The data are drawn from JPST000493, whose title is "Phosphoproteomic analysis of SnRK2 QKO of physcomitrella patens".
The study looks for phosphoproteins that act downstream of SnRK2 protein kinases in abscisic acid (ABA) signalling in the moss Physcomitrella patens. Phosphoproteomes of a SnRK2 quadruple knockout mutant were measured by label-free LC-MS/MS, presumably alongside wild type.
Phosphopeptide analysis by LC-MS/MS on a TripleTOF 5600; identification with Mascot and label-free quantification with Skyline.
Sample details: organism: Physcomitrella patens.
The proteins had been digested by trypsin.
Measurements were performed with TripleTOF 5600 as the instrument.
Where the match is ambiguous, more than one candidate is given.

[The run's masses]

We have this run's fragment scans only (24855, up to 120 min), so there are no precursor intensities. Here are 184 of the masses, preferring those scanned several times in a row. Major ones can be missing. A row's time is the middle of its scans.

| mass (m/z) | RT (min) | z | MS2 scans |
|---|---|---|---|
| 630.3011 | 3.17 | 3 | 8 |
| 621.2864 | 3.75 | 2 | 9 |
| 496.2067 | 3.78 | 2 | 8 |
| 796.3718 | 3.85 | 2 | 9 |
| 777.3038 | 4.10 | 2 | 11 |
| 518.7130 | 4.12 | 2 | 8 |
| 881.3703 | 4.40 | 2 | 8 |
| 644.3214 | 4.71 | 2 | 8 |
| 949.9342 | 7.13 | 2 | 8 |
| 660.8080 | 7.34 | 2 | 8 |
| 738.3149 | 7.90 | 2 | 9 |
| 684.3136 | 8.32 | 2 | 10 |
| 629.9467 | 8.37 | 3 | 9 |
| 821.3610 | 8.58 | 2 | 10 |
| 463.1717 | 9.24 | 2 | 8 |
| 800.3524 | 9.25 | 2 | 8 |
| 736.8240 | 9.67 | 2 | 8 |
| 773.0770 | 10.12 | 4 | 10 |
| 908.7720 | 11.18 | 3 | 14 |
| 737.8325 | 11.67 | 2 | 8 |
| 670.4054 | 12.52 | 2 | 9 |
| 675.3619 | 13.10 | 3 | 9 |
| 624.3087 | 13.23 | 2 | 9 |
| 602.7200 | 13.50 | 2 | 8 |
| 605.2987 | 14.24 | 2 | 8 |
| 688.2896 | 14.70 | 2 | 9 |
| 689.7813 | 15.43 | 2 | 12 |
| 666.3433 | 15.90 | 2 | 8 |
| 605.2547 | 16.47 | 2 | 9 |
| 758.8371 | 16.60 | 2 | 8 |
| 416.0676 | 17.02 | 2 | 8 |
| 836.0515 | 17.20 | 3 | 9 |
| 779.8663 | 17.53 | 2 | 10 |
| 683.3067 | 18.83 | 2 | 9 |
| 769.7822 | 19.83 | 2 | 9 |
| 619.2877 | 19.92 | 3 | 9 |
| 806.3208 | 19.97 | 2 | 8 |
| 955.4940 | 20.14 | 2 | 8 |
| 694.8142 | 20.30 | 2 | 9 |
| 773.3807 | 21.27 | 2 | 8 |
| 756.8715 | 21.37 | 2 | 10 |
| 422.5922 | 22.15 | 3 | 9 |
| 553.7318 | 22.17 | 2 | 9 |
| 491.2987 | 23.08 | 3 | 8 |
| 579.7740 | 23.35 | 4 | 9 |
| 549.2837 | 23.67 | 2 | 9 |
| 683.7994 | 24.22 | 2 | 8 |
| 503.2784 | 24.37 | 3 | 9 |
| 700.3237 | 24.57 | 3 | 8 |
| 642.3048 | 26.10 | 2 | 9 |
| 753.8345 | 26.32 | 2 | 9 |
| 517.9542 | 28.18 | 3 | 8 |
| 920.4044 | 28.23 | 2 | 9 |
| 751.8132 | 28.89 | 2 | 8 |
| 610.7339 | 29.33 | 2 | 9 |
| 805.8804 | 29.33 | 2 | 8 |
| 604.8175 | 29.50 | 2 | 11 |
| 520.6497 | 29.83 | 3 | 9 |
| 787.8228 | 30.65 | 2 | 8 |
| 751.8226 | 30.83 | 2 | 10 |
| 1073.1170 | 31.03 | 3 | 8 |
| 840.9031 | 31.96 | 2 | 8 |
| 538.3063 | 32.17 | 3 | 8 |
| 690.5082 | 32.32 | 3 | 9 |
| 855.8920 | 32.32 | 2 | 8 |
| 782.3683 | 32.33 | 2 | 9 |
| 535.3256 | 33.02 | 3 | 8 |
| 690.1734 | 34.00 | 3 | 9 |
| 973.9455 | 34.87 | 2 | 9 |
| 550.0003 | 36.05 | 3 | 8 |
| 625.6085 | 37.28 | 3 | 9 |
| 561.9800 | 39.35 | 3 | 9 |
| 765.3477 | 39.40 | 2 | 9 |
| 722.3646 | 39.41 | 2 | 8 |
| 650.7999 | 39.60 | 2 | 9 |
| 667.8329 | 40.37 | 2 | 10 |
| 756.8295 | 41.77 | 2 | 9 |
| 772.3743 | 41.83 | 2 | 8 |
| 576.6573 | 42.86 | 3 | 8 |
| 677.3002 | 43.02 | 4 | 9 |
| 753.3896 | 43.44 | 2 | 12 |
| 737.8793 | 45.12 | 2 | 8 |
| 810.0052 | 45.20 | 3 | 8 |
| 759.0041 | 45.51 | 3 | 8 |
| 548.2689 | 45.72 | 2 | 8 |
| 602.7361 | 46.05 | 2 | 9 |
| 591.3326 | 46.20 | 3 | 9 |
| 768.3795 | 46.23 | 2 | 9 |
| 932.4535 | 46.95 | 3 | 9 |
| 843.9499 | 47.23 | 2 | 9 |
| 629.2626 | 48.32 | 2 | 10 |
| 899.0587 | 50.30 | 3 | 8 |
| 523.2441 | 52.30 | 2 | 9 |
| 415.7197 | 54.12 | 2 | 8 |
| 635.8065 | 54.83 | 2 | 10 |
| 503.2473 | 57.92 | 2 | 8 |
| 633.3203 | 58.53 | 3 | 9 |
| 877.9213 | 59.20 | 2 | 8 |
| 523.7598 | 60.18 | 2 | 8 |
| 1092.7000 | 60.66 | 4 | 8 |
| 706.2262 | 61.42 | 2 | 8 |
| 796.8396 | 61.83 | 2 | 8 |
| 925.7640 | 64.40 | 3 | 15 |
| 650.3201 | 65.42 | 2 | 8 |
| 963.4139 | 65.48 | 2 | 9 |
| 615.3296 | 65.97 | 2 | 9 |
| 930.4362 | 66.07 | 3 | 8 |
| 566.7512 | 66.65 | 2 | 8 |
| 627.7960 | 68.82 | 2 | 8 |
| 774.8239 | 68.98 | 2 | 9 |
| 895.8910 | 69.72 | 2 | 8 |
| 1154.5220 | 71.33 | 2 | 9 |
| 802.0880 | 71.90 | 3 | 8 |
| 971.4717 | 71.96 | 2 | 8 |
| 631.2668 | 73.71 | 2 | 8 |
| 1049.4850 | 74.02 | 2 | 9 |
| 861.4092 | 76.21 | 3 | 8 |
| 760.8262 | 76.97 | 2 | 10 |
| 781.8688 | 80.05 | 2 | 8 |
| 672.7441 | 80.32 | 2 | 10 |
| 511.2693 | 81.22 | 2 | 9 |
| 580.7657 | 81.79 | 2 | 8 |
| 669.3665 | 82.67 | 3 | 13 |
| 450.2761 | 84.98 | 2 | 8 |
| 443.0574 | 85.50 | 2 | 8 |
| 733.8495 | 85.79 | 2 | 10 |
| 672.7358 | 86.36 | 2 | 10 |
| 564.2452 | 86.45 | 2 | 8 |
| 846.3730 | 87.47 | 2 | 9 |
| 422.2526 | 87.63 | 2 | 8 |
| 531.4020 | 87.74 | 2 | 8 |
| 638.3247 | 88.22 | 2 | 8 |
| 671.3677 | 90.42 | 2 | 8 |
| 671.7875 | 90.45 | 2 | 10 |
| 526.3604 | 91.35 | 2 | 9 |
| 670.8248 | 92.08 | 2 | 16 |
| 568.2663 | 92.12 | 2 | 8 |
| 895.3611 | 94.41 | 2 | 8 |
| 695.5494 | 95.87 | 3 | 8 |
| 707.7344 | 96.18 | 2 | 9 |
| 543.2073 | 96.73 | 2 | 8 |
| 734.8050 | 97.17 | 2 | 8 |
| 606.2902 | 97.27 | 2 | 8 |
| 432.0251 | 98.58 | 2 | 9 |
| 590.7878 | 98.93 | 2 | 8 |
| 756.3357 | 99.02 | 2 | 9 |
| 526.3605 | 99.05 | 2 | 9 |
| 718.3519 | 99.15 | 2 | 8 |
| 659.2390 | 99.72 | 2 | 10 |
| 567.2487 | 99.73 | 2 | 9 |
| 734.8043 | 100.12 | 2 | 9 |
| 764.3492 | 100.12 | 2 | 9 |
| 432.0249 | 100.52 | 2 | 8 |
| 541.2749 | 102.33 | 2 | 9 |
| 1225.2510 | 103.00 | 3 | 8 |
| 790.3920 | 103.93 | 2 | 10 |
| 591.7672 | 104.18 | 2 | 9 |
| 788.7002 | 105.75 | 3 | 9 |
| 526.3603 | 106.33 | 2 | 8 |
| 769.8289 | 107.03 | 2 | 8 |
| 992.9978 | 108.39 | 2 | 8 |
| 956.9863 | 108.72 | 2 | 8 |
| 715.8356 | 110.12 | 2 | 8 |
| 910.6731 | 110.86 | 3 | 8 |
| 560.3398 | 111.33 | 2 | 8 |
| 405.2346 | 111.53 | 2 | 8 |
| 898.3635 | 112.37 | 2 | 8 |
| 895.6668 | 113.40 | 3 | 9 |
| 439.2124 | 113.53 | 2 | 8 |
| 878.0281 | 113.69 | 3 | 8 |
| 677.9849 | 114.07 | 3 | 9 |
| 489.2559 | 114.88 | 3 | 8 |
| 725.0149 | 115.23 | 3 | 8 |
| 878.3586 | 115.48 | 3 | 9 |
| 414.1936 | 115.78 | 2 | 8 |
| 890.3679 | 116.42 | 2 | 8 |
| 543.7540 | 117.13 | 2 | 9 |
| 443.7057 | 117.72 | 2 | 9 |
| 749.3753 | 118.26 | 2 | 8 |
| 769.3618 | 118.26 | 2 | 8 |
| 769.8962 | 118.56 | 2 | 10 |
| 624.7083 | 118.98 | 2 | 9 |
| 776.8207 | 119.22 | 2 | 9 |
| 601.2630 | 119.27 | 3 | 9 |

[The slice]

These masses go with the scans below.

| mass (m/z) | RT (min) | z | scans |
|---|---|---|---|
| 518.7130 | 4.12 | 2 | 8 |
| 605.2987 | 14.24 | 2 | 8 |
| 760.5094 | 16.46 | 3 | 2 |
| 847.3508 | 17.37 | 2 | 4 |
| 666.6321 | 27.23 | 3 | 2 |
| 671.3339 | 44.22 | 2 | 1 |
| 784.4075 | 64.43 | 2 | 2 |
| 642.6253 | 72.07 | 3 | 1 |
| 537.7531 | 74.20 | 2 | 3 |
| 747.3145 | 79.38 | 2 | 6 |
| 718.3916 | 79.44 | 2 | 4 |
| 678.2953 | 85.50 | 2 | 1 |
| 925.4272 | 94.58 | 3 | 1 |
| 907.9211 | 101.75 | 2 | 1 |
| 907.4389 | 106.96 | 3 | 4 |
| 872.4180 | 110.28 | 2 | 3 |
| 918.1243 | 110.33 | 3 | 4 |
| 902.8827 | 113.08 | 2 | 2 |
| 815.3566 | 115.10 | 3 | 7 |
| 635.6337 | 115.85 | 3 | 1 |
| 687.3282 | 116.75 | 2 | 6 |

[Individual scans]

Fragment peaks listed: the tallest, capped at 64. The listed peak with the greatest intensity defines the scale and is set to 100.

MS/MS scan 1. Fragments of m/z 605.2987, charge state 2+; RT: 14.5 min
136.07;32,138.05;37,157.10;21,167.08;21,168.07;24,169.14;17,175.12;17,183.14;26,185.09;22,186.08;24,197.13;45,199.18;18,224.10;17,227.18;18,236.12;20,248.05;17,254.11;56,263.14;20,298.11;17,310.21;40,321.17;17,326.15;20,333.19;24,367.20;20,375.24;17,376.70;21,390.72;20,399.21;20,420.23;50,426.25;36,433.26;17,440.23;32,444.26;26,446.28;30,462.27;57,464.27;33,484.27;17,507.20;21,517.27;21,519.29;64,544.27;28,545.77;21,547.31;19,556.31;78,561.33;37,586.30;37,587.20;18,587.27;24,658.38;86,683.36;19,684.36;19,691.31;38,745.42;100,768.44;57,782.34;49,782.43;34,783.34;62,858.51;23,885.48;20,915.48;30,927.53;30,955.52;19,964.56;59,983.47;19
Annotation:
175.12 y1+ +R
375.24 y3+ +SL
561.33 y5+ +SV
658.38 y6+ +P
745.42 y7+ +S
858.51 y8+ +I
185.09 b2+ +SP
927.53 y9-H3PO4+
464.27 y9-H3PO4++
167.08 b2-H2O+
254.11 b3-H3PO4+
367.20 b4-H3PO4+
157.10 a2+
556.31 parent-H3PO4++
Top candidate: SPS[Phospho]ISPSVSLR
Estimated confidence: probable

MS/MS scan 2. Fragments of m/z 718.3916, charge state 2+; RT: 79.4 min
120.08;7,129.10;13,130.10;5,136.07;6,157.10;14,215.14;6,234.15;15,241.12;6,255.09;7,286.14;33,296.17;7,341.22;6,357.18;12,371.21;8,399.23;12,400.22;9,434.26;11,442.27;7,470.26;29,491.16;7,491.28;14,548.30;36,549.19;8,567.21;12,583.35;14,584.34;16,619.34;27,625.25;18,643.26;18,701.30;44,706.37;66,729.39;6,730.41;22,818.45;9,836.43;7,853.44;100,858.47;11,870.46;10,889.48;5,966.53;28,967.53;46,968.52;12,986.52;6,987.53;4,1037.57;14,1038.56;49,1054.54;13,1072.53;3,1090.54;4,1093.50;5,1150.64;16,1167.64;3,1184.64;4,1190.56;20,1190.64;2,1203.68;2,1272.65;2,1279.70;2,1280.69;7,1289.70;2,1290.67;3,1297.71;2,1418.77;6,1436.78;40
Annotation:
234.15 y2+ +SK
434.26 y4+ +SI
491.28 y5+ +G
548.30 y6+ +G
619.34 y7+ +A
706.37 y8+ +S
853.44 y9+ +F
966.53 y10+ +L
1037.57 y11+ +A
1150.64 y12+ +I
1279.70 y13+ +E
157.10 b2+ +GV
286.14 b3+ +E
399.23 b4+ +I
470.26 b5+ +A
583.35 b6+ +L
730.41 b7+ +F
1289.70 b14+
870.46 b9-H2O+
1184.64 b13-H2O+
129.10 a2+
442.27 a5+
120.08 immonium F
Top candidate: GVEIALFSAGGSISK
Estimated confidence: confident

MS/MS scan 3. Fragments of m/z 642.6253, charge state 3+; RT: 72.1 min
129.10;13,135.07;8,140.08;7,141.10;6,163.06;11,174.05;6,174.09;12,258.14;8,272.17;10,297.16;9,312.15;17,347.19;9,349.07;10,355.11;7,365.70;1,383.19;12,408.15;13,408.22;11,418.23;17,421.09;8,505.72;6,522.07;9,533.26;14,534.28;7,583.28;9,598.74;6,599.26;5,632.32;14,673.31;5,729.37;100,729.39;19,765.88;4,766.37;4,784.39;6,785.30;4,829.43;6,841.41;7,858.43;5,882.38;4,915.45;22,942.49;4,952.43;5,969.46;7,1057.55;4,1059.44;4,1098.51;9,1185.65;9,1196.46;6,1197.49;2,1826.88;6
Annotation:
347.19 y3+ +AEK
418.23 y4+ +A
533.26 y5+ +D
632.32 y6+ +V
729.37 y7+ +P
858.43 y8+ +E
915.45 y9+ +G
882.38 b8+
505.72 b9++ +Q
598.74 b11++ +GE
129.10 y1-H2O+
258.14 y2-H2O+
841.41 y8-NH3+
297.16 b4-H3PO4+
784.39 b8-H3PO4+
969.46 b10-H3PO4+
1098.51 b11-H3PO4+
312.15 internal PVD
383.19 internal GEPV
583.28 internal PVDAAE
Top candidate: AGS[Phospho]VEKTEQGEPVDAAEK selected as M+1
Estimated confidence: likely
Could also be: AGSVEKT[Phospho]EQGEPVDAAEK selected as M+1 (unlikely)
These differ only in where the modification sits.

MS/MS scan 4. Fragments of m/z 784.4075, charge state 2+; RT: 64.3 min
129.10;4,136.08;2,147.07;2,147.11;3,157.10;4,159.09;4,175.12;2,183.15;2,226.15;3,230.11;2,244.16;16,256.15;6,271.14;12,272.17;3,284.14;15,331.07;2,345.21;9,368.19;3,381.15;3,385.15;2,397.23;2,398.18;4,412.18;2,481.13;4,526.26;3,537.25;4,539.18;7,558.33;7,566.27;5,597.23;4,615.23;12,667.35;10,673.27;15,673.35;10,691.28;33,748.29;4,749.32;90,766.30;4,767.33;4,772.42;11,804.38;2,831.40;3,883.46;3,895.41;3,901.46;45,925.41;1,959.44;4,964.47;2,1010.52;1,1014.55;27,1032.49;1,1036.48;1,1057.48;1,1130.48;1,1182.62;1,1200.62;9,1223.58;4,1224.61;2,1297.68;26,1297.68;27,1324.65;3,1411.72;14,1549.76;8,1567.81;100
Annotation:
147.11 y1+ +K
244.16 y2+ +P
345.21 y3+ +T
558.33 y6+ +GGV
673.35 y7+ +D
772.42 y8+ +V
901.46 y9+ +E
1014.55 y10+ +I
1200.62 y11+ +W
1297.68 y12+ +P
1411.72 y13+ +N
157.10 b2+ +GV
271.14 b3+ +N
368.19 b4+ +P
667.35 b6+ +WI
1223.58 b12+
1324.65 b13+ +T
226.15 y2-H2O+
883.46 y9-H2O+
1182.62 y11-H2O+
537.25 b5-NH3+
1567.81 parent+
398.18 internal NPW
526.26 internal PWIE
159.09 immonium W
Top candidate: GVNPWIEVDGGVTPK
Estimated confidence: confident

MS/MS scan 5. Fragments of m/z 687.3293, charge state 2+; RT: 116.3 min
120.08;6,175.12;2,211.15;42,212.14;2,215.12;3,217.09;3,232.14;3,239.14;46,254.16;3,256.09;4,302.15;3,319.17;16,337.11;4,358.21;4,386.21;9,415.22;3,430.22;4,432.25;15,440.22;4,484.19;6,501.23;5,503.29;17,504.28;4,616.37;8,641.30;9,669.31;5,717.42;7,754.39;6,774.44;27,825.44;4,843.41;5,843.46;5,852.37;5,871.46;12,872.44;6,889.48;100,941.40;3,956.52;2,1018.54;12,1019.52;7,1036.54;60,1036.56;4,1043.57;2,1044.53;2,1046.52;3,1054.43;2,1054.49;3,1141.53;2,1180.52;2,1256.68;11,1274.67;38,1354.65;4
Annotation: nothing assigned
Top candidate: no confident match

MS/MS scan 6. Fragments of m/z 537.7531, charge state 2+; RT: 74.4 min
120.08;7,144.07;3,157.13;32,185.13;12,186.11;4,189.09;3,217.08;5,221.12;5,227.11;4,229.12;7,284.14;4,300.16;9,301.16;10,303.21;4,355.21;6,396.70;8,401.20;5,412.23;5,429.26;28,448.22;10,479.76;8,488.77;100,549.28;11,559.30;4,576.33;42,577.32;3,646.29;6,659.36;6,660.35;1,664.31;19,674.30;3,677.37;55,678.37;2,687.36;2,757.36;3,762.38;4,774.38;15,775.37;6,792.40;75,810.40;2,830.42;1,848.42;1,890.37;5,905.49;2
Annotation:
303.21 y2+ +RK
674.30 y5+ +FGS[Phospho]
890.37 y7+ +DT
185.13 b2+ +AL
300.16 b3+ +D
401.20 b4+ +T
429.26 y4-H3PO4+
576.33 y5-H3PO4+
677.37 y6-H3PO4+
792.40 y7-H3PO4+
396.70 y7-H3PO4++
905.49 y8-H3PO4+
830.42 b8-H3PO4+
157.13 a2+
488.77 parent-H3PO4++
189.09 internal DT-CO
217.08 internal DT
229.12 internal LD
120.08 immonium F
Top candidate: ALDTFGS[Phospho]RK
Estimated confidence: confident

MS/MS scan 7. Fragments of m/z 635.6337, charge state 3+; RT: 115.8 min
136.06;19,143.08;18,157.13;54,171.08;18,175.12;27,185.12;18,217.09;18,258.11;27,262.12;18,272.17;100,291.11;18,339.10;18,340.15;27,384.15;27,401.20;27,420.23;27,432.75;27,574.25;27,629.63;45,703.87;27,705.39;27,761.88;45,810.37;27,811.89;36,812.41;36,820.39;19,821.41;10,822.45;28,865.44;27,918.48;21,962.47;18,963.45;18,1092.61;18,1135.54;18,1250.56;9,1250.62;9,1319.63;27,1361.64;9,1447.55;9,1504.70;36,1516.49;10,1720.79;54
Annotation:
175.12 y1+ +R
272.17 y2+ +P
820.39 y7+
962.47 y9+ +AA
1319.63 y12+ +ELD
1504.70 y14+ +GQ
810.37 y15++ +D
1720.79 y16+ +T
401.20 b4+
432.75 y9-H3PO4++
1092.61 y11-H3PO4+
703.87 y14-H3PO4++
811.89 y16-H3PO4++
157.13 a2+
629.63 parent-H2O+++
217.09 internal TD
Top candidate: ALTDGQELDAAGAPRS[Phospho]PR
Estimated confidence: confident

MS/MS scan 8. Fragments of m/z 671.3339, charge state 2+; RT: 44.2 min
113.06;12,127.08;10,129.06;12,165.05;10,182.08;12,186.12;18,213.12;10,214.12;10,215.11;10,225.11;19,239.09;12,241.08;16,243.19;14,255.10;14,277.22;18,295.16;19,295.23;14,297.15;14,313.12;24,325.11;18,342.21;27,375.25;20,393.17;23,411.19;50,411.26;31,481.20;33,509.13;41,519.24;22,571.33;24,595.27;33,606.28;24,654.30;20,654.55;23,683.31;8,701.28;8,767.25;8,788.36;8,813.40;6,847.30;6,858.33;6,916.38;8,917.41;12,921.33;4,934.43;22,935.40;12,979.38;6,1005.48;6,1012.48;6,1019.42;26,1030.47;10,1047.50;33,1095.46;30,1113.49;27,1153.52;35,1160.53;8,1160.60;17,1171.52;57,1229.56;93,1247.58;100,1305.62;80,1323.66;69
Annotation:
295.16 y2+ +LY
813.40 y6+
214.12 b2+ +NV
934.43 b8+
1047.50 b9+ +L
1160.60 b10+ +L
788.36 b7-NH3+
917.41 b8-NH3+
1030.47 b9-NH3+
186.12 a2+
Top candidate: NVDTVFEELLY
Estimated confidence: probable

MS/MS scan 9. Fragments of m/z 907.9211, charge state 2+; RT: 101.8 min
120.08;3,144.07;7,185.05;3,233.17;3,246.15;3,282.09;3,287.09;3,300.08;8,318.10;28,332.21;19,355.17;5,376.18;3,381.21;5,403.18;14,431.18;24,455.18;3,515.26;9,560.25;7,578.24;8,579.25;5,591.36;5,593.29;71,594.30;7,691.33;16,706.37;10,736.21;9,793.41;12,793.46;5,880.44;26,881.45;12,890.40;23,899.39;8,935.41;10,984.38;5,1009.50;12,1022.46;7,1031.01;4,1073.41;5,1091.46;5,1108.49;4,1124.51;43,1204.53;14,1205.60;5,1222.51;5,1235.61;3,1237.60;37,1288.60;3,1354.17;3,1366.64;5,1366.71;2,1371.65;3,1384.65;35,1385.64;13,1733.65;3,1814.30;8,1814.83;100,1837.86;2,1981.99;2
Annotation:
381.21 y3+ +SFK
593.29 y5+ +PD
706.37 y6+ +L
793.41 y7+ +S
880.44 y8+ +S
1009.50 y9+ +E
1124.51 y10+ +D
1237.60 y11+ +L
1384.65 y12+ +F
318.10 b3+ +DSD
431.18 b4+ +I
578.24 b5+ +F
691.33 b6+ +L
935.41 b8+ +DE
1366.64 y12-H2O+
185.05 b2-H2O+
300.08 b3-H2O+
1091.46 b10-H2O+
1204.53 b11-H2O+
403.18 a4+
899.39 parent-NH3++
1814.83 parent+
Top candidate: DSDIFLDESSLPDSFK
Estimated confidence: confident

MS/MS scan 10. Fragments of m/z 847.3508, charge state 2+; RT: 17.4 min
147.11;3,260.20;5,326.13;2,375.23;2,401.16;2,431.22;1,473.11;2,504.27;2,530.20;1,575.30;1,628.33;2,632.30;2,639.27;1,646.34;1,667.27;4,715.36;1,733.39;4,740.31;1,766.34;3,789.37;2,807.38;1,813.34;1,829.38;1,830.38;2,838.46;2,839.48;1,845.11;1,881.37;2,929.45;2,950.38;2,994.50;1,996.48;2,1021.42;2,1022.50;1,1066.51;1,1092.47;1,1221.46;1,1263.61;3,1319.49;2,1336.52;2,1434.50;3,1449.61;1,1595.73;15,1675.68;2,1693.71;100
Annotation:
147.11 y1+ +K
260.20 y2+ +L
375.23 y3+ +D
504.27 y4+ +E
575.30 y5+ +A
646.34 y6+ +A
813.34 y7+ +S[Phospho]
740.31 y13++
401.16 b4+
530.20 b5+ +E
667.27 b6+ +H
766.34 b7+ +V
881.37 b8+ +D
1319.49 b12+
1434.50 b13+ +D
628.33 y6-H2O+
715.36 y7-H3PO4+
830.38 y8-H3PO4+
929.45 y9-H3PO4+
1066.51 y10-H3PO4+
326.13 b3-H2O+
950.38 b9-H3PO4+
1021.42 b10-H3PO4+
1092.47 b11-H3PO4+
1336.52 b13-H3PO4+
1449.61 b14-H3PO4+
1693.71 parent+
Top candidate: [Acetyl]-ATEGEHVDS[Phospho]AAEDLK
Estimated confidence: confident

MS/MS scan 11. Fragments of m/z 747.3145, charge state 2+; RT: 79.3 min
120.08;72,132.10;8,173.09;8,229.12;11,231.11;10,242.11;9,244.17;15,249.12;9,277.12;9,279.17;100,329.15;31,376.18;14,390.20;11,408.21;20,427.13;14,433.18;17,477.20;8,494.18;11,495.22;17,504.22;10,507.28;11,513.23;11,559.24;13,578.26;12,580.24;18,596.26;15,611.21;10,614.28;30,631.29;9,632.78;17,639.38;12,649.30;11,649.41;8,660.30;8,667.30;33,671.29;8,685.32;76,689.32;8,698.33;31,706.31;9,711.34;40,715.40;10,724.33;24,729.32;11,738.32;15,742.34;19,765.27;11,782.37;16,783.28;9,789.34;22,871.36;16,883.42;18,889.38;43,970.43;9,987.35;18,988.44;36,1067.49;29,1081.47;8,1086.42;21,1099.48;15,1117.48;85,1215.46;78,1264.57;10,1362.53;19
Annotation:
132.10 y1+ +L
279.17 y2+ +F
408.21 y3+ +E
507.28 y4+ +V
711.34 y6+ +GM[Oxidation]
782.37 y7+ +A
883.42 y8+ +T
1067.49 y10+ +PS
427.13 b4+
611.21 b6+ +PS
783.28 b8+ +TA
987.35 b10+ +GM[Oxidation]
1086.42 b11+ +V
1215.46 b12+ +E
1362.53 b13+ +F
390.20 y3-H2O+
242.11 b3-H3PO4+
329.15 b4-H3PO4+
513.23 b6-H3PO4+
614.28 b7-H3PO4+
685.32 b8-H3PO4+
765.27 b8-H2O+
742.34 b9-H3PO4+
889.38 b10-H3PO4+
988.44 b11-H3PO4+
1117.48 b12-H3PO4+
1264.57 b13-H3PO4+
698.33 parent-H3PO4++
738.32 parent-H2O++
173.09 internal TA
229.12 internal VE
249.12 internal EF-CO
277.12 internal EF
376.18 internal VEF
120.08 immonium F
Top candidate: T[Phospho]ASSPSTAGM[Oxidation]VEFL
Estimated confidence: possible
Could also be: TASS[Phospho]PSTAGM[Oxidation]VEFL (unlikely); TAS[Phospho]SPSTAGM[Oxidation]VEFL (unlikely)
These differ only in where the modification sits.

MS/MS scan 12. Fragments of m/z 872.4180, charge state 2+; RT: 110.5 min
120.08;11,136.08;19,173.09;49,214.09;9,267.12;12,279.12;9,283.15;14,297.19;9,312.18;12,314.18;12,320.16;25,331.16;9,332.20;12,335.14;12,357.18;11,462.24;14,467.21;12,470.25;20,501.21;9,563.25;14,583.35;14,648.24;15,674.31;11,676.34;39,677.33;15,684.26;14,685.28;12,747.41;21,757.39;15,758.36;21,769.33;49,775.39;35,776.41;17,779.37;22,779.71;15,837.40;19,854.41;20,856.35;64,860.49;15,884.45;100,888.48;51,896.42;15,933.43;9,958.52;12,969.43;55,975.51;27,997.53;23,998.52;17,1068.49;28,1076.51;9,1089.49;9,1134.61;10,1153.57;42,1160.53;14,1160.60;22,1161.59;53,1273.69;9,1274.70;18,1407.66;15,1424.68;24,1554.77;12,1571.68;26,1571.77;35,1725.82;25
Annotation:
173.09 y2+ +PG
320.16 y3+ +F
769.33 y8+
856.35 y9+ +S
969.43 y10+ +L
1068.49 y11+ +V
563.25 b5+
676.34 b6+ +I
775.39 b7+ +V
888.48 b8+ +L
975.51 b9+ +S
1424.68 b14+
1571.77 b15+ +F
757.39 b7-H2O+
758.36 b7-NH3+
1407.66 b14-NH3+
136.08 immonium Y
Top candidate: DLYGNIVLSGGSTM[Oxidation]FPG
Estimated confidence: probable

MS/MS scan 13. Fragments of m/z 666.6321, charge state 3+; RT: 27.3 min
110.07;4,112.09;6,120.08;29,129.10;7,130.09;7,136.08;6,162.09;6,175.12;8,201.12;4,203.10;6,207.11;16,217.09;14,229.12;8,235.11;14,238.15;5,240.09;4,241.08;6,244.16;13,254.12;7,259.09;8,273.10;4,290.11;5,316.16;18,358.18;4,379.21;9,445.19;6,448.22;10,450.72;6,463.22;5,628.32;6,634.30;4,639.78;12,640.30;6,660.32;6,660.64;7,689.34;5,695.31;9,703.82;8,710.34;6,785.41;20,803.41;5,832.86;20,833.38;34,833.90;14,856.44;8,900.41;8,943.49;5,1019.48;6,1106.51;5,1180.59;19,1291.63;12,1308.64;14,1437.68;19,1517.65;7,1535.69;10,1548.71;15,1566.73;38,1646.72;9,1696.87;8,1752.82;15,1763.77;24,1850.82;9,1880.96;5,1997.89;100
Annotation:
175.12 y1+ +R
379.21 y3+ +FG
900.41 y7+
450.72 y7++
639.78 y11++
703.82 y12++ +Q
1535.69 y13+ +E
832.86 y14++ +E
1763.77 y15+ +V
1850.82 y16+ +S
235.11 b2+ +FS
463.22 b4+ +VE
448.22 y4-H3PO4+
1180.59 y11-H3PO4+
1308.64 y12-H3PO4+
695.31 y12-NH3++
1437.68 y13-H3PO4+
1517.65 y13-H2O+
1566.73 y14-H3PO4+
1646.72 y14-H2O+
1752.82 y16-H3PO4+
316.16 b3-H2O+
207.11 a2+
660.64 parent-H2O+++
1997.89 parent+
229.12 internal VE
241.08 internal EE-H2O
259.09 internal EE
445.19 internal SVEE
112.09 immonium R-NH3
120.08 immonium F
136.08 immonium Y
Top candidate: FSVEEQGSYAPTRS[Phospho]FGR
Estimated confidence: likely
Could also be: FSVEEQGSYAPT[Phospho]RSFGR (unlikely)
These differ only in where the modification sits.

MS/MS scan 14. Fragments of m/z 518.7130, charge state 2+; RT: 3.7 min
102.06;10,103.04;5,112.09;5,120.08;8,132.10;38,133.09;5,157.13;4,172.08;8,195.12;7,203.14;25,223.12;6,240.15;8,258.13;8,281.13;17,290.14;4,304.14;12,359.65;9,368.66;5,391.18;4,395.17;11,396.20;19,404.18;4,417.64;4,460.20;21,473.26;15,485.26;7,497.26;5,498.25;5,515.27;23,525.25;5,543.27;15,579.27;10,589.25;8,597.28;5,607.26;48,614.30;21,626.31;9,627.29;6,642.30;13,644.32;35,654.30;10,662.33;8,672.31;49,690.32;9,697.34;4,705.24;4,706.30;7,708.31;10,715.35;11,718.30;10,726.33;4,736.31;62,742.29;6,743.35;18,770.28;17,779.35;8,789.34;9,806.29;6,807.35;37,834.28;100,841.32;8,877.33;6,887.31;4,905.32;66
Annotation:
132.10 y1+ +L
203.14 y2+ +A
304.14 b2+ +RM[Oxidation]
391.18 b3+ +S
705.24 b5+ +S[Phospho]F
834.28 b6+ +E
417.64 b6++
905.32 b7+ +A
240.15 b2-CH4SO+
460.20 b4-H3PO4+
607.26 b5-H3PO4+
736.31 b6-H3PO4+
770.28 b6-CH4SO+
368.66 b6-H3PO4++
807.35 b7-H3PO4+
841.32 b7-CH4SO+
887.31 b7-H2O+
404.18 b7-H3PO4++
806.29 a6+
877.33 a7+
112.09 immonium R-NH3
120.08 immonium F
Top candidate: RM[Oxidation]SS[Phospho]FEAL
Estimated confidence: likely
Could also be: RM[Oxidation]S[Phospho]SFEAL (unlikely)
These differ only in where the modification sits.

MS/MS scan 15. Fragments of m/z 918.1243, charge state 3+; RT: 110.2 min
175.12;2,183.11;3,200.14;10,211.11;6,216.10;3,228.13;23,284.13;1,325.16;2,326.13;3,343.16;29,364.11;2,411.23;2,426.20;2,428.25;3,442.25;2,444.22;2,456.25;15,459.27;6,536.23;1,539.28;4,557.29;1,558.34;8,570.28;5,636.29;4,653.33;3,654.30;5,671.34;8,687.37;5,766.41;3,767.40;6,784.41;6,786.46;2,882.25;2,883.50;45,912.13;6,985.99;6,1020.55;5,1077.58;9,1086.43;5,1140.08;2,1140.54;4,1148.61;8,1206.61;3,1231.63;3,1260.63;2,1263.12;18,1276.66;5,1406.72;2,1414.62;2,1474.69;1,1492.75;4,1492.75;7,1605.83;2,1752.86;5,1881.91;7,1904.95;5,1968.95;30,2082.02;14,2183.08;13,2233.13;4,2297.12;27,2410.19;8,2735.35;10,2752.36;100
Annotation:
175.12 y1+ +R
459.27 y4+ +GNI
558.34 y5+ +V
687.37 y6+ +E
786.46 y7+ +V
883.50 y8+ +P
442.25 y8++
1020.55 y9+ +H
1077.58 y10+ +G
539.28 y10++
1148.61 y11+ +A
1276.66 y12+ +Q
1492.75 y14+ +SE
1605.83 y15+ +L
1752.86 y16+ +M[Oxidation]
1881.91 y17+ +E
1968.95 y18+ +S
2082.02 y19+ +L
2183.08 y20+ +T
2297.12 y21+ +N
2410.19 y22+ +I
1263.12 y23++ +D
228.13 b2+ +NL
343.16 b3+ +D
456.25 b4+ +I
570.28 b5+ +N
671.34 b6+ +T
784.41 b7+ +L
1260.63 b11+
1904.95 y18-CH4SO+
2233.13 y21-CH4SO+
1140.08 y21-H2O++
1140.54 y21-NH3++
211.11 b2-NH3+
325.16 b3-H2O+
326.13 b3-NH3+
653.33 b6-H2O+
654.30 b6-NH3+
766.41 b7-H2O+
767.40 b7-NH3+
200.14 a2+
428.25 a4+
912.13 parent-H2O+++
2752.36 parent+
216.10 internal NT
Top candidate: NLDINTLSEM[Oxidation]LSEQAGHPVEVGNIR
Estimated confidence: confident

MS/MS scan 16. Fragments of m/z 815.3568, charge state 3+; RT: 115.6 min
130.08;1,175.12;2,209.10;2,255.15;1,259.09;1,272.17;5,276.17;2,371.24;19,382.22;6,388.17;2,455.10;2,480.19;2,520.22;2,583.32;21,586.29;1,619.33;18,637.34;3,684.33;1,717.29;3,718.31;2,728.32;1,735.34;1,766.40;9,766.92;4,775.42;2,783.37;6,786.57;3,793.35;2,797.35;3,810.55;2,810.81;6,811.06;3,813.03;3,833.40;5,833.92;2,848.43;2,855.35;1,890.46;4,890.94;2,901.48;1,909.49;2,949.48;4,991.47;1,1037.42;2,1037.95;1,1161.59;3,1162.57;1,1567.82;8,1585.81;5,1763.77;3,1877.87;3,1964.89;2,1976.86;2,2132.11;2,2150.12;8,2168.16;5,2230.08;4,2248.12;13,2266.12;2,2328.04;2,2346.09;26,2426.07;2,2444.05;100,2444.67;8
Annotation:
175.12 y1+ +R
272.17 y2+ +P
371.24 y3+ +V
583.32 y5+ +PD
1964.89 y18+
480.19 b4+
728.32 b14++
1037.42 b19++
255.15 y2-NH3+
382.22 b4-H3PO4+
637.34 b7-H3PO4+
848.43 b10-H3PO4+
1763.77 b17-H3PO4+
1037.95 b20-H3PO4++
2444.05 parent+
Top candidate: VGS[Phospho]RPGTPGGVS[Phospho]SRPQT[Phospho]PDVPR
Estimated confidence: unlikely
Could also be: VGS[Phospho]RPGT[Phospho]PGGVSSRPQT[Phospho]PDVPR (unlikely); VGS[Phospho]RPGTPGGVSS[Phospho]RPQT[Phospho]PDVPR (unlikely); VGS[Phospho]RPGTPGGVS[Phospho]S[Phospho]RPQTPDVPR (unlikely)
These differ only in where the modification sits.

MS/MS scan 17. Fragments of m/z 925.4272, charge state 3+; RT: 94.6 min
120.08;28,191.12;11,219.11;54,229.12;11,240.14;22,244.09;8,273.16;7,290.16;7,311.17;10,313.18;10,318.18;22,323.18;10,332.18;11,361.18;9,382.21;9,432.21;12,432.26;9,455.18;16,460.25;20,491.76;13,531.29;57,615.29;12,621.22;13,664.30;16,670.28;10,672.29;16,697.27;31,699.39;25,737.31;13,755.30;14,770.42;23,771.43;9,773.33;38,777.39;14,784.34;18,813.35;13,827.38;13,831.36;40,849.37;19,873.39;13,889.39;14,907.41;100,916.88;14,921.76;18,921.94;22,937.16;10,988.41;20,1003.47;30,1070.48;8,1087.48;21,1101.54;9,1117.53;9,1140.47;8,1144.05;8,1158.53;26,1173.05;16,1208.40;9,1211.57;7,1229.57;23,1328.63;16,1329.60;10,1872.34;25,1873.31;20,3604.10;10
Annotation:
332.18 y3+ +IAE
664.30 y6+ +GQM[Oxidation]
777.39 y7+ +I
1003.47 y9+ +PE
1117.53 y10+ +N
229.12 b2+ +EV
873.39 b8+
988.41 b9+ +D
1087.48 b10+ +V
1158.53 b11+ +A
1229.57 b12+ +A
1328.63 b13+ +V
889.39 y8-NH3+
455.18 b4-H2O+
784.34 b7-H2O+
Top candidate: EVEDSELADVAAVSAGNNPEIGQM[Oxidation]IAE
Estimated confidence: probable

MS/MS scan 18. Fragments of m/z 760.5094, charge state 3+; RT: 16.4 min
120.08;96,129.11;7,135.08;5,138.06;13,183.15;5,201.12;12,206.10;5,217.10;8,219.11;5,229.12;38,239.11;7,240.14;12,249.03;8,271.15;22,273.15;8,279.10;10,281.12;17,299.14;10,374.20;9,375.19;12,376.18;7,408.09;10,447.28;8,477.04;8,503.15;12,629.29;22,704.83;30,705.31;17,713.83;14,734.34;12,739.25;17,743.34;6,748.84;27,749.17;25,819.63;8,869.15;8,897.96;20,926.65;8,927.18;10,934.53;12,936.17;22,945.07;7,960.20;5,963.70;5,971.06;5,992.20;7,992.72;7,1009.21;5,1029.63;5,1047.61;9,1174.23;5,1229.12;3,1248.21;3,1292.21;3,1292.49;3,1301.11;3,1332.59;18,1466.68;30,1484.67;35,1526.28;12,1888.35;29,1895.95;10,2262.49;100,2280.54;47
Annotation: nothing assigned
Top candidate: none found

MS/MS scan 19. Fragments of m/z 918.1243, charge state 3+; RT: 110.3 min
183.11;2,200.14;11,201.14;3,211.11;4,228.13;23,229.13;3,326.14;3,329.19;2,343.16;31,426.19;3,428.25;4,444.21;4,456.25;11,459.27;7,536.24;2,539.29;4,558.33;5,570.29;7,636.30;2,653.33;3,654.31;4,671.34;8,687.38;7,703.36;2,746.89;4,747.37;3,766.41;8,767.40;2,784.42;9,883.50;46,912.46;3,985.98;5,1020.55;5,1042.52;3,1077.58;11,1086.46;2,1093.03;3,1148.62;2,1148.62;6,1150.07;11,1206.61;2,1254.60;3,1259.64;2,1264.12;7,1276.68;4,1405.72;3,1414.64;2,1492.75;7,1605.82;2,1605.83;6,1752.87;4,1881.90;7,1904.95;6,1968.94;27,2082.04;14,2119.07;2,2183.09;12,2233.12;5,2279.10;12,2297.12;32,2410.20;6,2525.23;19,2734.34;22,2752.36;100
The same precursor as scan 15 and at about the same time. The peaks in common include scan 15's y15+, y16+, y17+, y18+, y19+, y20+, y21+ and y22+.
Annotation:
459.27 y4+
558.33 y5+ +V
687.38 y6+ +E
883.50 y8+ +PV
1020.55 y9+ +H
1077.58 y10+ +G
539.29 y10++
1148.62 y11+ +A
1276.68 y12+ +Q
1405.72 y13+ +E
703.36 y13++
1492.75 y14+ +S
746.89 y14++
1605.83 y15+ +L
1752.87 y16+ +M[Oxidation]
1881.90 y17+ +E
1968.94 y18+ +S
2082.04 y19+ +L
2183.09 y20+ +T
2297.12 y21+ +N
2410.20 y22+ +I
2525.23 y23+ +D
228.13 b2+ +NL
343.16 b3+ +D
456.25 b4+ +I
570.29 b5+ +N
671.34 b6+ +T
784.42 b7+ +L
1259.64 y12-NH3+
1904.95 y18-CH4SO+
2119.07 y20-CH4SO+
2233.12 y21-CH4SO+
2279.10 y21-H2O+
1254.60 y23-NH3++
211.11 b2-NH3+
326.14 b3-NH3+
653.33 b6-H2O+
654.31 b6-NH3+
766.41 b7-H2O+
767.40 b7-NH3+
200.14 a2+
428.25 a4+
912.46 parent-NH3+++
2752.36 parent+
444.21 internal DINT
Top candidate: NLDINTLSEM[Oxidation]LSEQAGHPVEVGNIR
Estimated confidence: confident

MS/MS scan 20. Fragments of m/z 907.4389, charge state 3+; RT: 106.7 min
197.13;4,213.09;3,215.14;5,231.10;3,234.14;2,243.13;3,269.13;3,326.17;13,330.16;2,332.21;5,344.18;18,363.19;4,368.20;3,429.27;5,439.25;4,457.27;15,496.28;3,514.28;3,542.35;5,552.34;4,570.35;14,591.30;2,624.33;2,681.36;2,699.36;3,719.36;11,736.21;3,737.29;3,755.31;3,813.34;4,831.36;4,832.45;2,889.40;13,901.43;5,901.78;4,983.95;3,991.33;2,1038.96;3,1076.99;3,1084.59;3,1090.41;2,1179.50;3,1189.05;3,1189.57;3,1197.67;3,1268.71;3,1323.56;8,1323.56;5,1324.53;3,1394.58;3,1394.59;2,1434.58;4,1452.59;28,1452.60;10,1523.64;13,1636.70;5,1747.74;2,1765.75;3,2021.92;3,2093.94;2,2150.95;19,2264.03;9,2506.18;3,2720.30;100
Annotation:
234.14 y2+ +SK
363.19 y3+ +E
591.30 y5+ +EV
719.36 y7+ +GA
832.45 y8+ +I
1452.60 y11+ +PDC[Glutathione]
1523.64 y12+ +A
1636.70 y13+ +L
1765.75 y14+ +E
2093.94 y17+ +QTV
2150.95 y18+ +G
2264.03 y19+ +L
1189.05 y20++ +L
2506.18 y21+ +E
215.14 b2+ +LT
344.18 b3+ +E
457.27 b4+ +L
570.35 b5+ +L
1084.59 b10+
1197.67 b11+ +L
1268.71 b12+ +A
1434.58 y11-H2O+
1747.74 y14-H2O+
1038.96 y17-NH3++
197.13 b2-H2O+
326.17 b3-H2O+
439.25 b4-H2O+
552.34 b5-H2O+
429.27 a4+
542.35 a5+
901.43 parent-H2O+++
901.78 parent-NH3+++
2720.30 parent+
231.10 internal TE
243.13 internal EL
330.16 internal TVE
Top candidate: LTELLGQTVELAPDC[Glutathione]IGAEVESK
Estimated confidence: probable

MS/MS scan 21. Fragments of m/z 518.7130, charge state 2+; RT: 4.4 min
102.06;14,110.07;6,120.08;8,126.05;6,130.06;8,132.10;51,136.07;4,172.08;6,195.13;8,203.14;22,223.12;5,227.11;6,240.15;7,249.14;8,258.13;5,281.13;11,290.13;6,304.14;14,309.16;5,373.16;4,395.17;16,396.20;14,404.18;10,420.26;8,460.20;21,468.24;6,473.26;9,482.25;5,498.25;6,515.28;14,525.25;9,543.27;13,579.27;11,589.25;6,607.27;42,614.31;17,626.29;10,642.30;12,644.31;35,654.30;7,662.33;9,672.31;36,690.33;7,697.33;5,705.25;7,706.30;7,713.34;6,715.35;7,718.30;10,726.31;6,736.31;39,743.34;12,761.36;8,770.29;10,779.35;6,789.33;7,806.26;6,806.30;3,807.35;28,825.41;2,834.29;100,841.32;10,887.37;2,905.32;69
Annotation:
132.10 y1+ +L
203.14 y2+ +A
304.14 b2+ +RM[Oxidation]
834.29 b6+
905.32 b7+ +A
240.15 b2-CH4SO+
460.20 b4-H3PO4+
607.27 b5-H3PO4+
736.31 b6-H3PO4+
770.29 b6-CH4SO+
807.35 b7-H3PO4+
841.32 b7-CH4SO+
404.18 b7-H3PO4++
120.08 immonium F
Top candidate: RM[Oxidation]S[Phospho]SFEAL
Estimated confidence: possible
Could also be: RM[Oxidation]SS[Phospho]FEAL (possible)
These differ only in where the modification sits.

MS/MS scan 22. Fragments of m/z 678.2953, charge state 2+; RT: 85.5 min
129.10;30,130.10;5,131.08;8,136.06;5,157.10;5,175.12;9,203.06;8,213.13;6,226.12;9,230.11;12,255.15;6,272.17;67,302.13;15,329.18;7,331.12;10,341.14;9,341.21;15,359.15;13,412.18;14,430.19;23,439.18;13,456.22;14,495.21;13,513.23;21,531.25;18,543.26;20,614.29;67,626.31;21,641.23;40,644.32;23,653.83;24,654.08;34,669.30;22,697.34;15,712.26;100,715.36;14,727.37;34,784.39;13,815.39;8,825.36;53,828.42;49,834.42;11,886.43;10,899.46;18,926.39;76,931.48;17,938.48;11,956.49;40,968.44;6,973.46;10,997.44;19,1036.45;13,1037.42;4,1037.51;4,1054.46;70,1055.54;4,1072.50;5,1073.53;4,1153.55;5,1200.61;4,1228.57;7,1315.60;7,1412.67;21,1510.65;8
Annotation:
272.17 y2+ +PR
439.18 y3+ +S[Phospho]
641.23 y5+ +SD
712.26 y6+ +A
825.36 y7+ +I
926.39 y8+ +T
997.44 y9+ +A
1054.46 y10+ +G
1153.55 y11+ +V
203.06 b2+ +SD
302.13 b3+ +V
359.15 b4+ +G
430.19 b5+ +A
531.25 b6+ +T
644.32 b7+ +I
715.36 b8+ +A
255.15 y2-NH3+
456.22 y4-H3PO4+
543.26 y5-H3PO4+
614.29 y6-H3PO4+
727.37 y7-H3PO4+
828.42 y8-H3PO4+
899.46 y9-H3PO4+
956.49 y10-H3PO4+
1036.45 y10-H2O+
1037.42 y10-NH3+
1055.54 y11-H3PO4+
341.14 b4-H2O+
412.18 b5-H2O+
513.23 b6-H2O+
626.31 b7-H2O+
697.34 b8-H2O+
784.39 b9-H2O+
669.30 parent-H2O++
230.11 internal GAT
329.18 internal VGAT
Top candidate: SDVGATIASDS[Phospho]PR
Estimated confidence: confident

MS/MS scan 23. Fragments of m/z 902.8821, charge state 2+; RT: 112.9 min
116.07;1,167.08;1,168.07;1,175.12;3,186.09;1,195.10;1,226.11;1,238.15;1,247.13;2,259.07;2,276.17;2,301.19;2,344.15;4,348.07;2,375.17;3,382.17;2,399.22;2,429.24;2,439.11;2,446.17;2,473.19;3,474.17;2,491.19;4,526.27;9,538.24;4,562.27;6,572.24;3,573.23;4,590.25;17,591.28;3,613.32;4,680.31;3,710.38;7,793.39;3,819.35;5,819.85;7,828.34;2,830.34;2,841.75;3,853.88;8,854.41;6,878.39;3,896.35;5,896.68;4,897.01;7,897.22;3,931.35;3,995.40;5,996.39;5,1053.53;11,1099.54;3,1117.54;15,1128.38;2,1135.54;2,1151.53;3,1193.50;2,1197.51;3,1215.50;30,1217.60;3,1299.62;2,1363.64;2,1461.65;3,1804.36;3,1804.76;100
Annotation:
175.12 y1+ +R
538.24 y4+ +SM[Oxidation]E
680.31 y6+ +AA
793.39 y7+ +I
1215.50 y11+
344.15 b4+
491.19 b5+ +M[Oxidation]
590.25 b6+ +V
1117.54 y11-H3PO4+
1197.51 y11-H2O+
1363.64 y13-H3PO4+
473.19 b5-H2O+
474.17 b5-NH3+
526.27 b6-CH4SO+
572.24 b6-H2O+
573.23 b6-NH3+
853.88 parent-H3PO4++
1804.76 parent+
375.17 internal QM[Oxidation]V
Top candidate: SGAQM[Oxidation]VPSAS[Phospho]IAASM[Oxidation]ER
Estimated confidence: likely
Could also be: SGAQM[Oxidation]VPS[Phospho]ASIAASM[Oxidation]ER (unlikely)
These differ only in where the modification sits.

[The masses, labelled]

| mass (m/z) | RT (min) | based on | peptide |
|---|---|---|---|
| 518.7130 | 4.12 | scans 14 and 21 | RM[Oxidation]SS[Phospho]FEAL (site uncertain) |
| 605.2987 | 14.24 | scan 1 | SPS[Phospho]ISPSVSLR |
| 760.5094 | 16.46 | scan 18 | unknown |
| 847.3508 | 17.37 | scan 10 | [Acetyl]-ATEGEHVDS[Phospho]AAEDLK |
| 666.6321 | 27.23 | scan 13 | FSVEEQGSYAPTRS[Phospho]FGR (site uncertain) |
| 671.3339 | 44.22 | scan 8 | NVDTVFEELLY |
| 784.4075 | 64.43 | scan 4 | GVNPWIEVDGGVTPK |
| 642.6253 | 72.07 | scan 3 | AGS[Phospho]VEKTEQGEPVDAAEK selected as M+1 (site uncertain) |
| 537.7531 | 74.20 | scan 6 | ALDTFGS[Phospho]RK |
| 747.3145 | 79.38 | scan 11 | T[Phospho]ASSPSTAGM[Oxidation]VEFL (site uncertain) |
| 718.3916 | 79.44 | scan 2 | GVEIALFSAGGSISK |
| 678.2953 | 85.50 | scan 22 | SDVGATIASDS[Phospho]PR |
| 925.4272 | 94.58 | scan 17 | EVEDSELADVAAVSAGNNPEIGQM[Oxidation]IAE |
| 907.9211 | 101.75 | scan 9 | DSDIFLDESSLPDSFK |
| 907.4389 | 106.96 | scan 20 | LTELLGQTVELAPDC[Glutathione]IGAEVESK |
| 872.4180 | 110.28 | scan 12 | DLYGNIVLSGGSTM[Oxidation]FPG |
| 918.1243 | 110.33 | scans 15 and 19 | NLDINTLSEM[Oxidation]LSEQAGHPVEVGNIR |
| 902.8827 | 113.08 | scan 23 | SGAQM[Oxidation]VPSAS[Phospho]IAASM[Oxidation]ER (site uncertain) |
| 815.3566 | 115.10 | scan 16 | VGS[Phospho]RPGTPGGVS[Phospho]SRPQT[Phospho]PDVPR (only a guess) |
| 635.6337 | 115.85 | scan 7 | ALTDGQELDAAGAPRS[Phospho]PR |
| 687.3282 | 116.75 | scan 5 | unknown |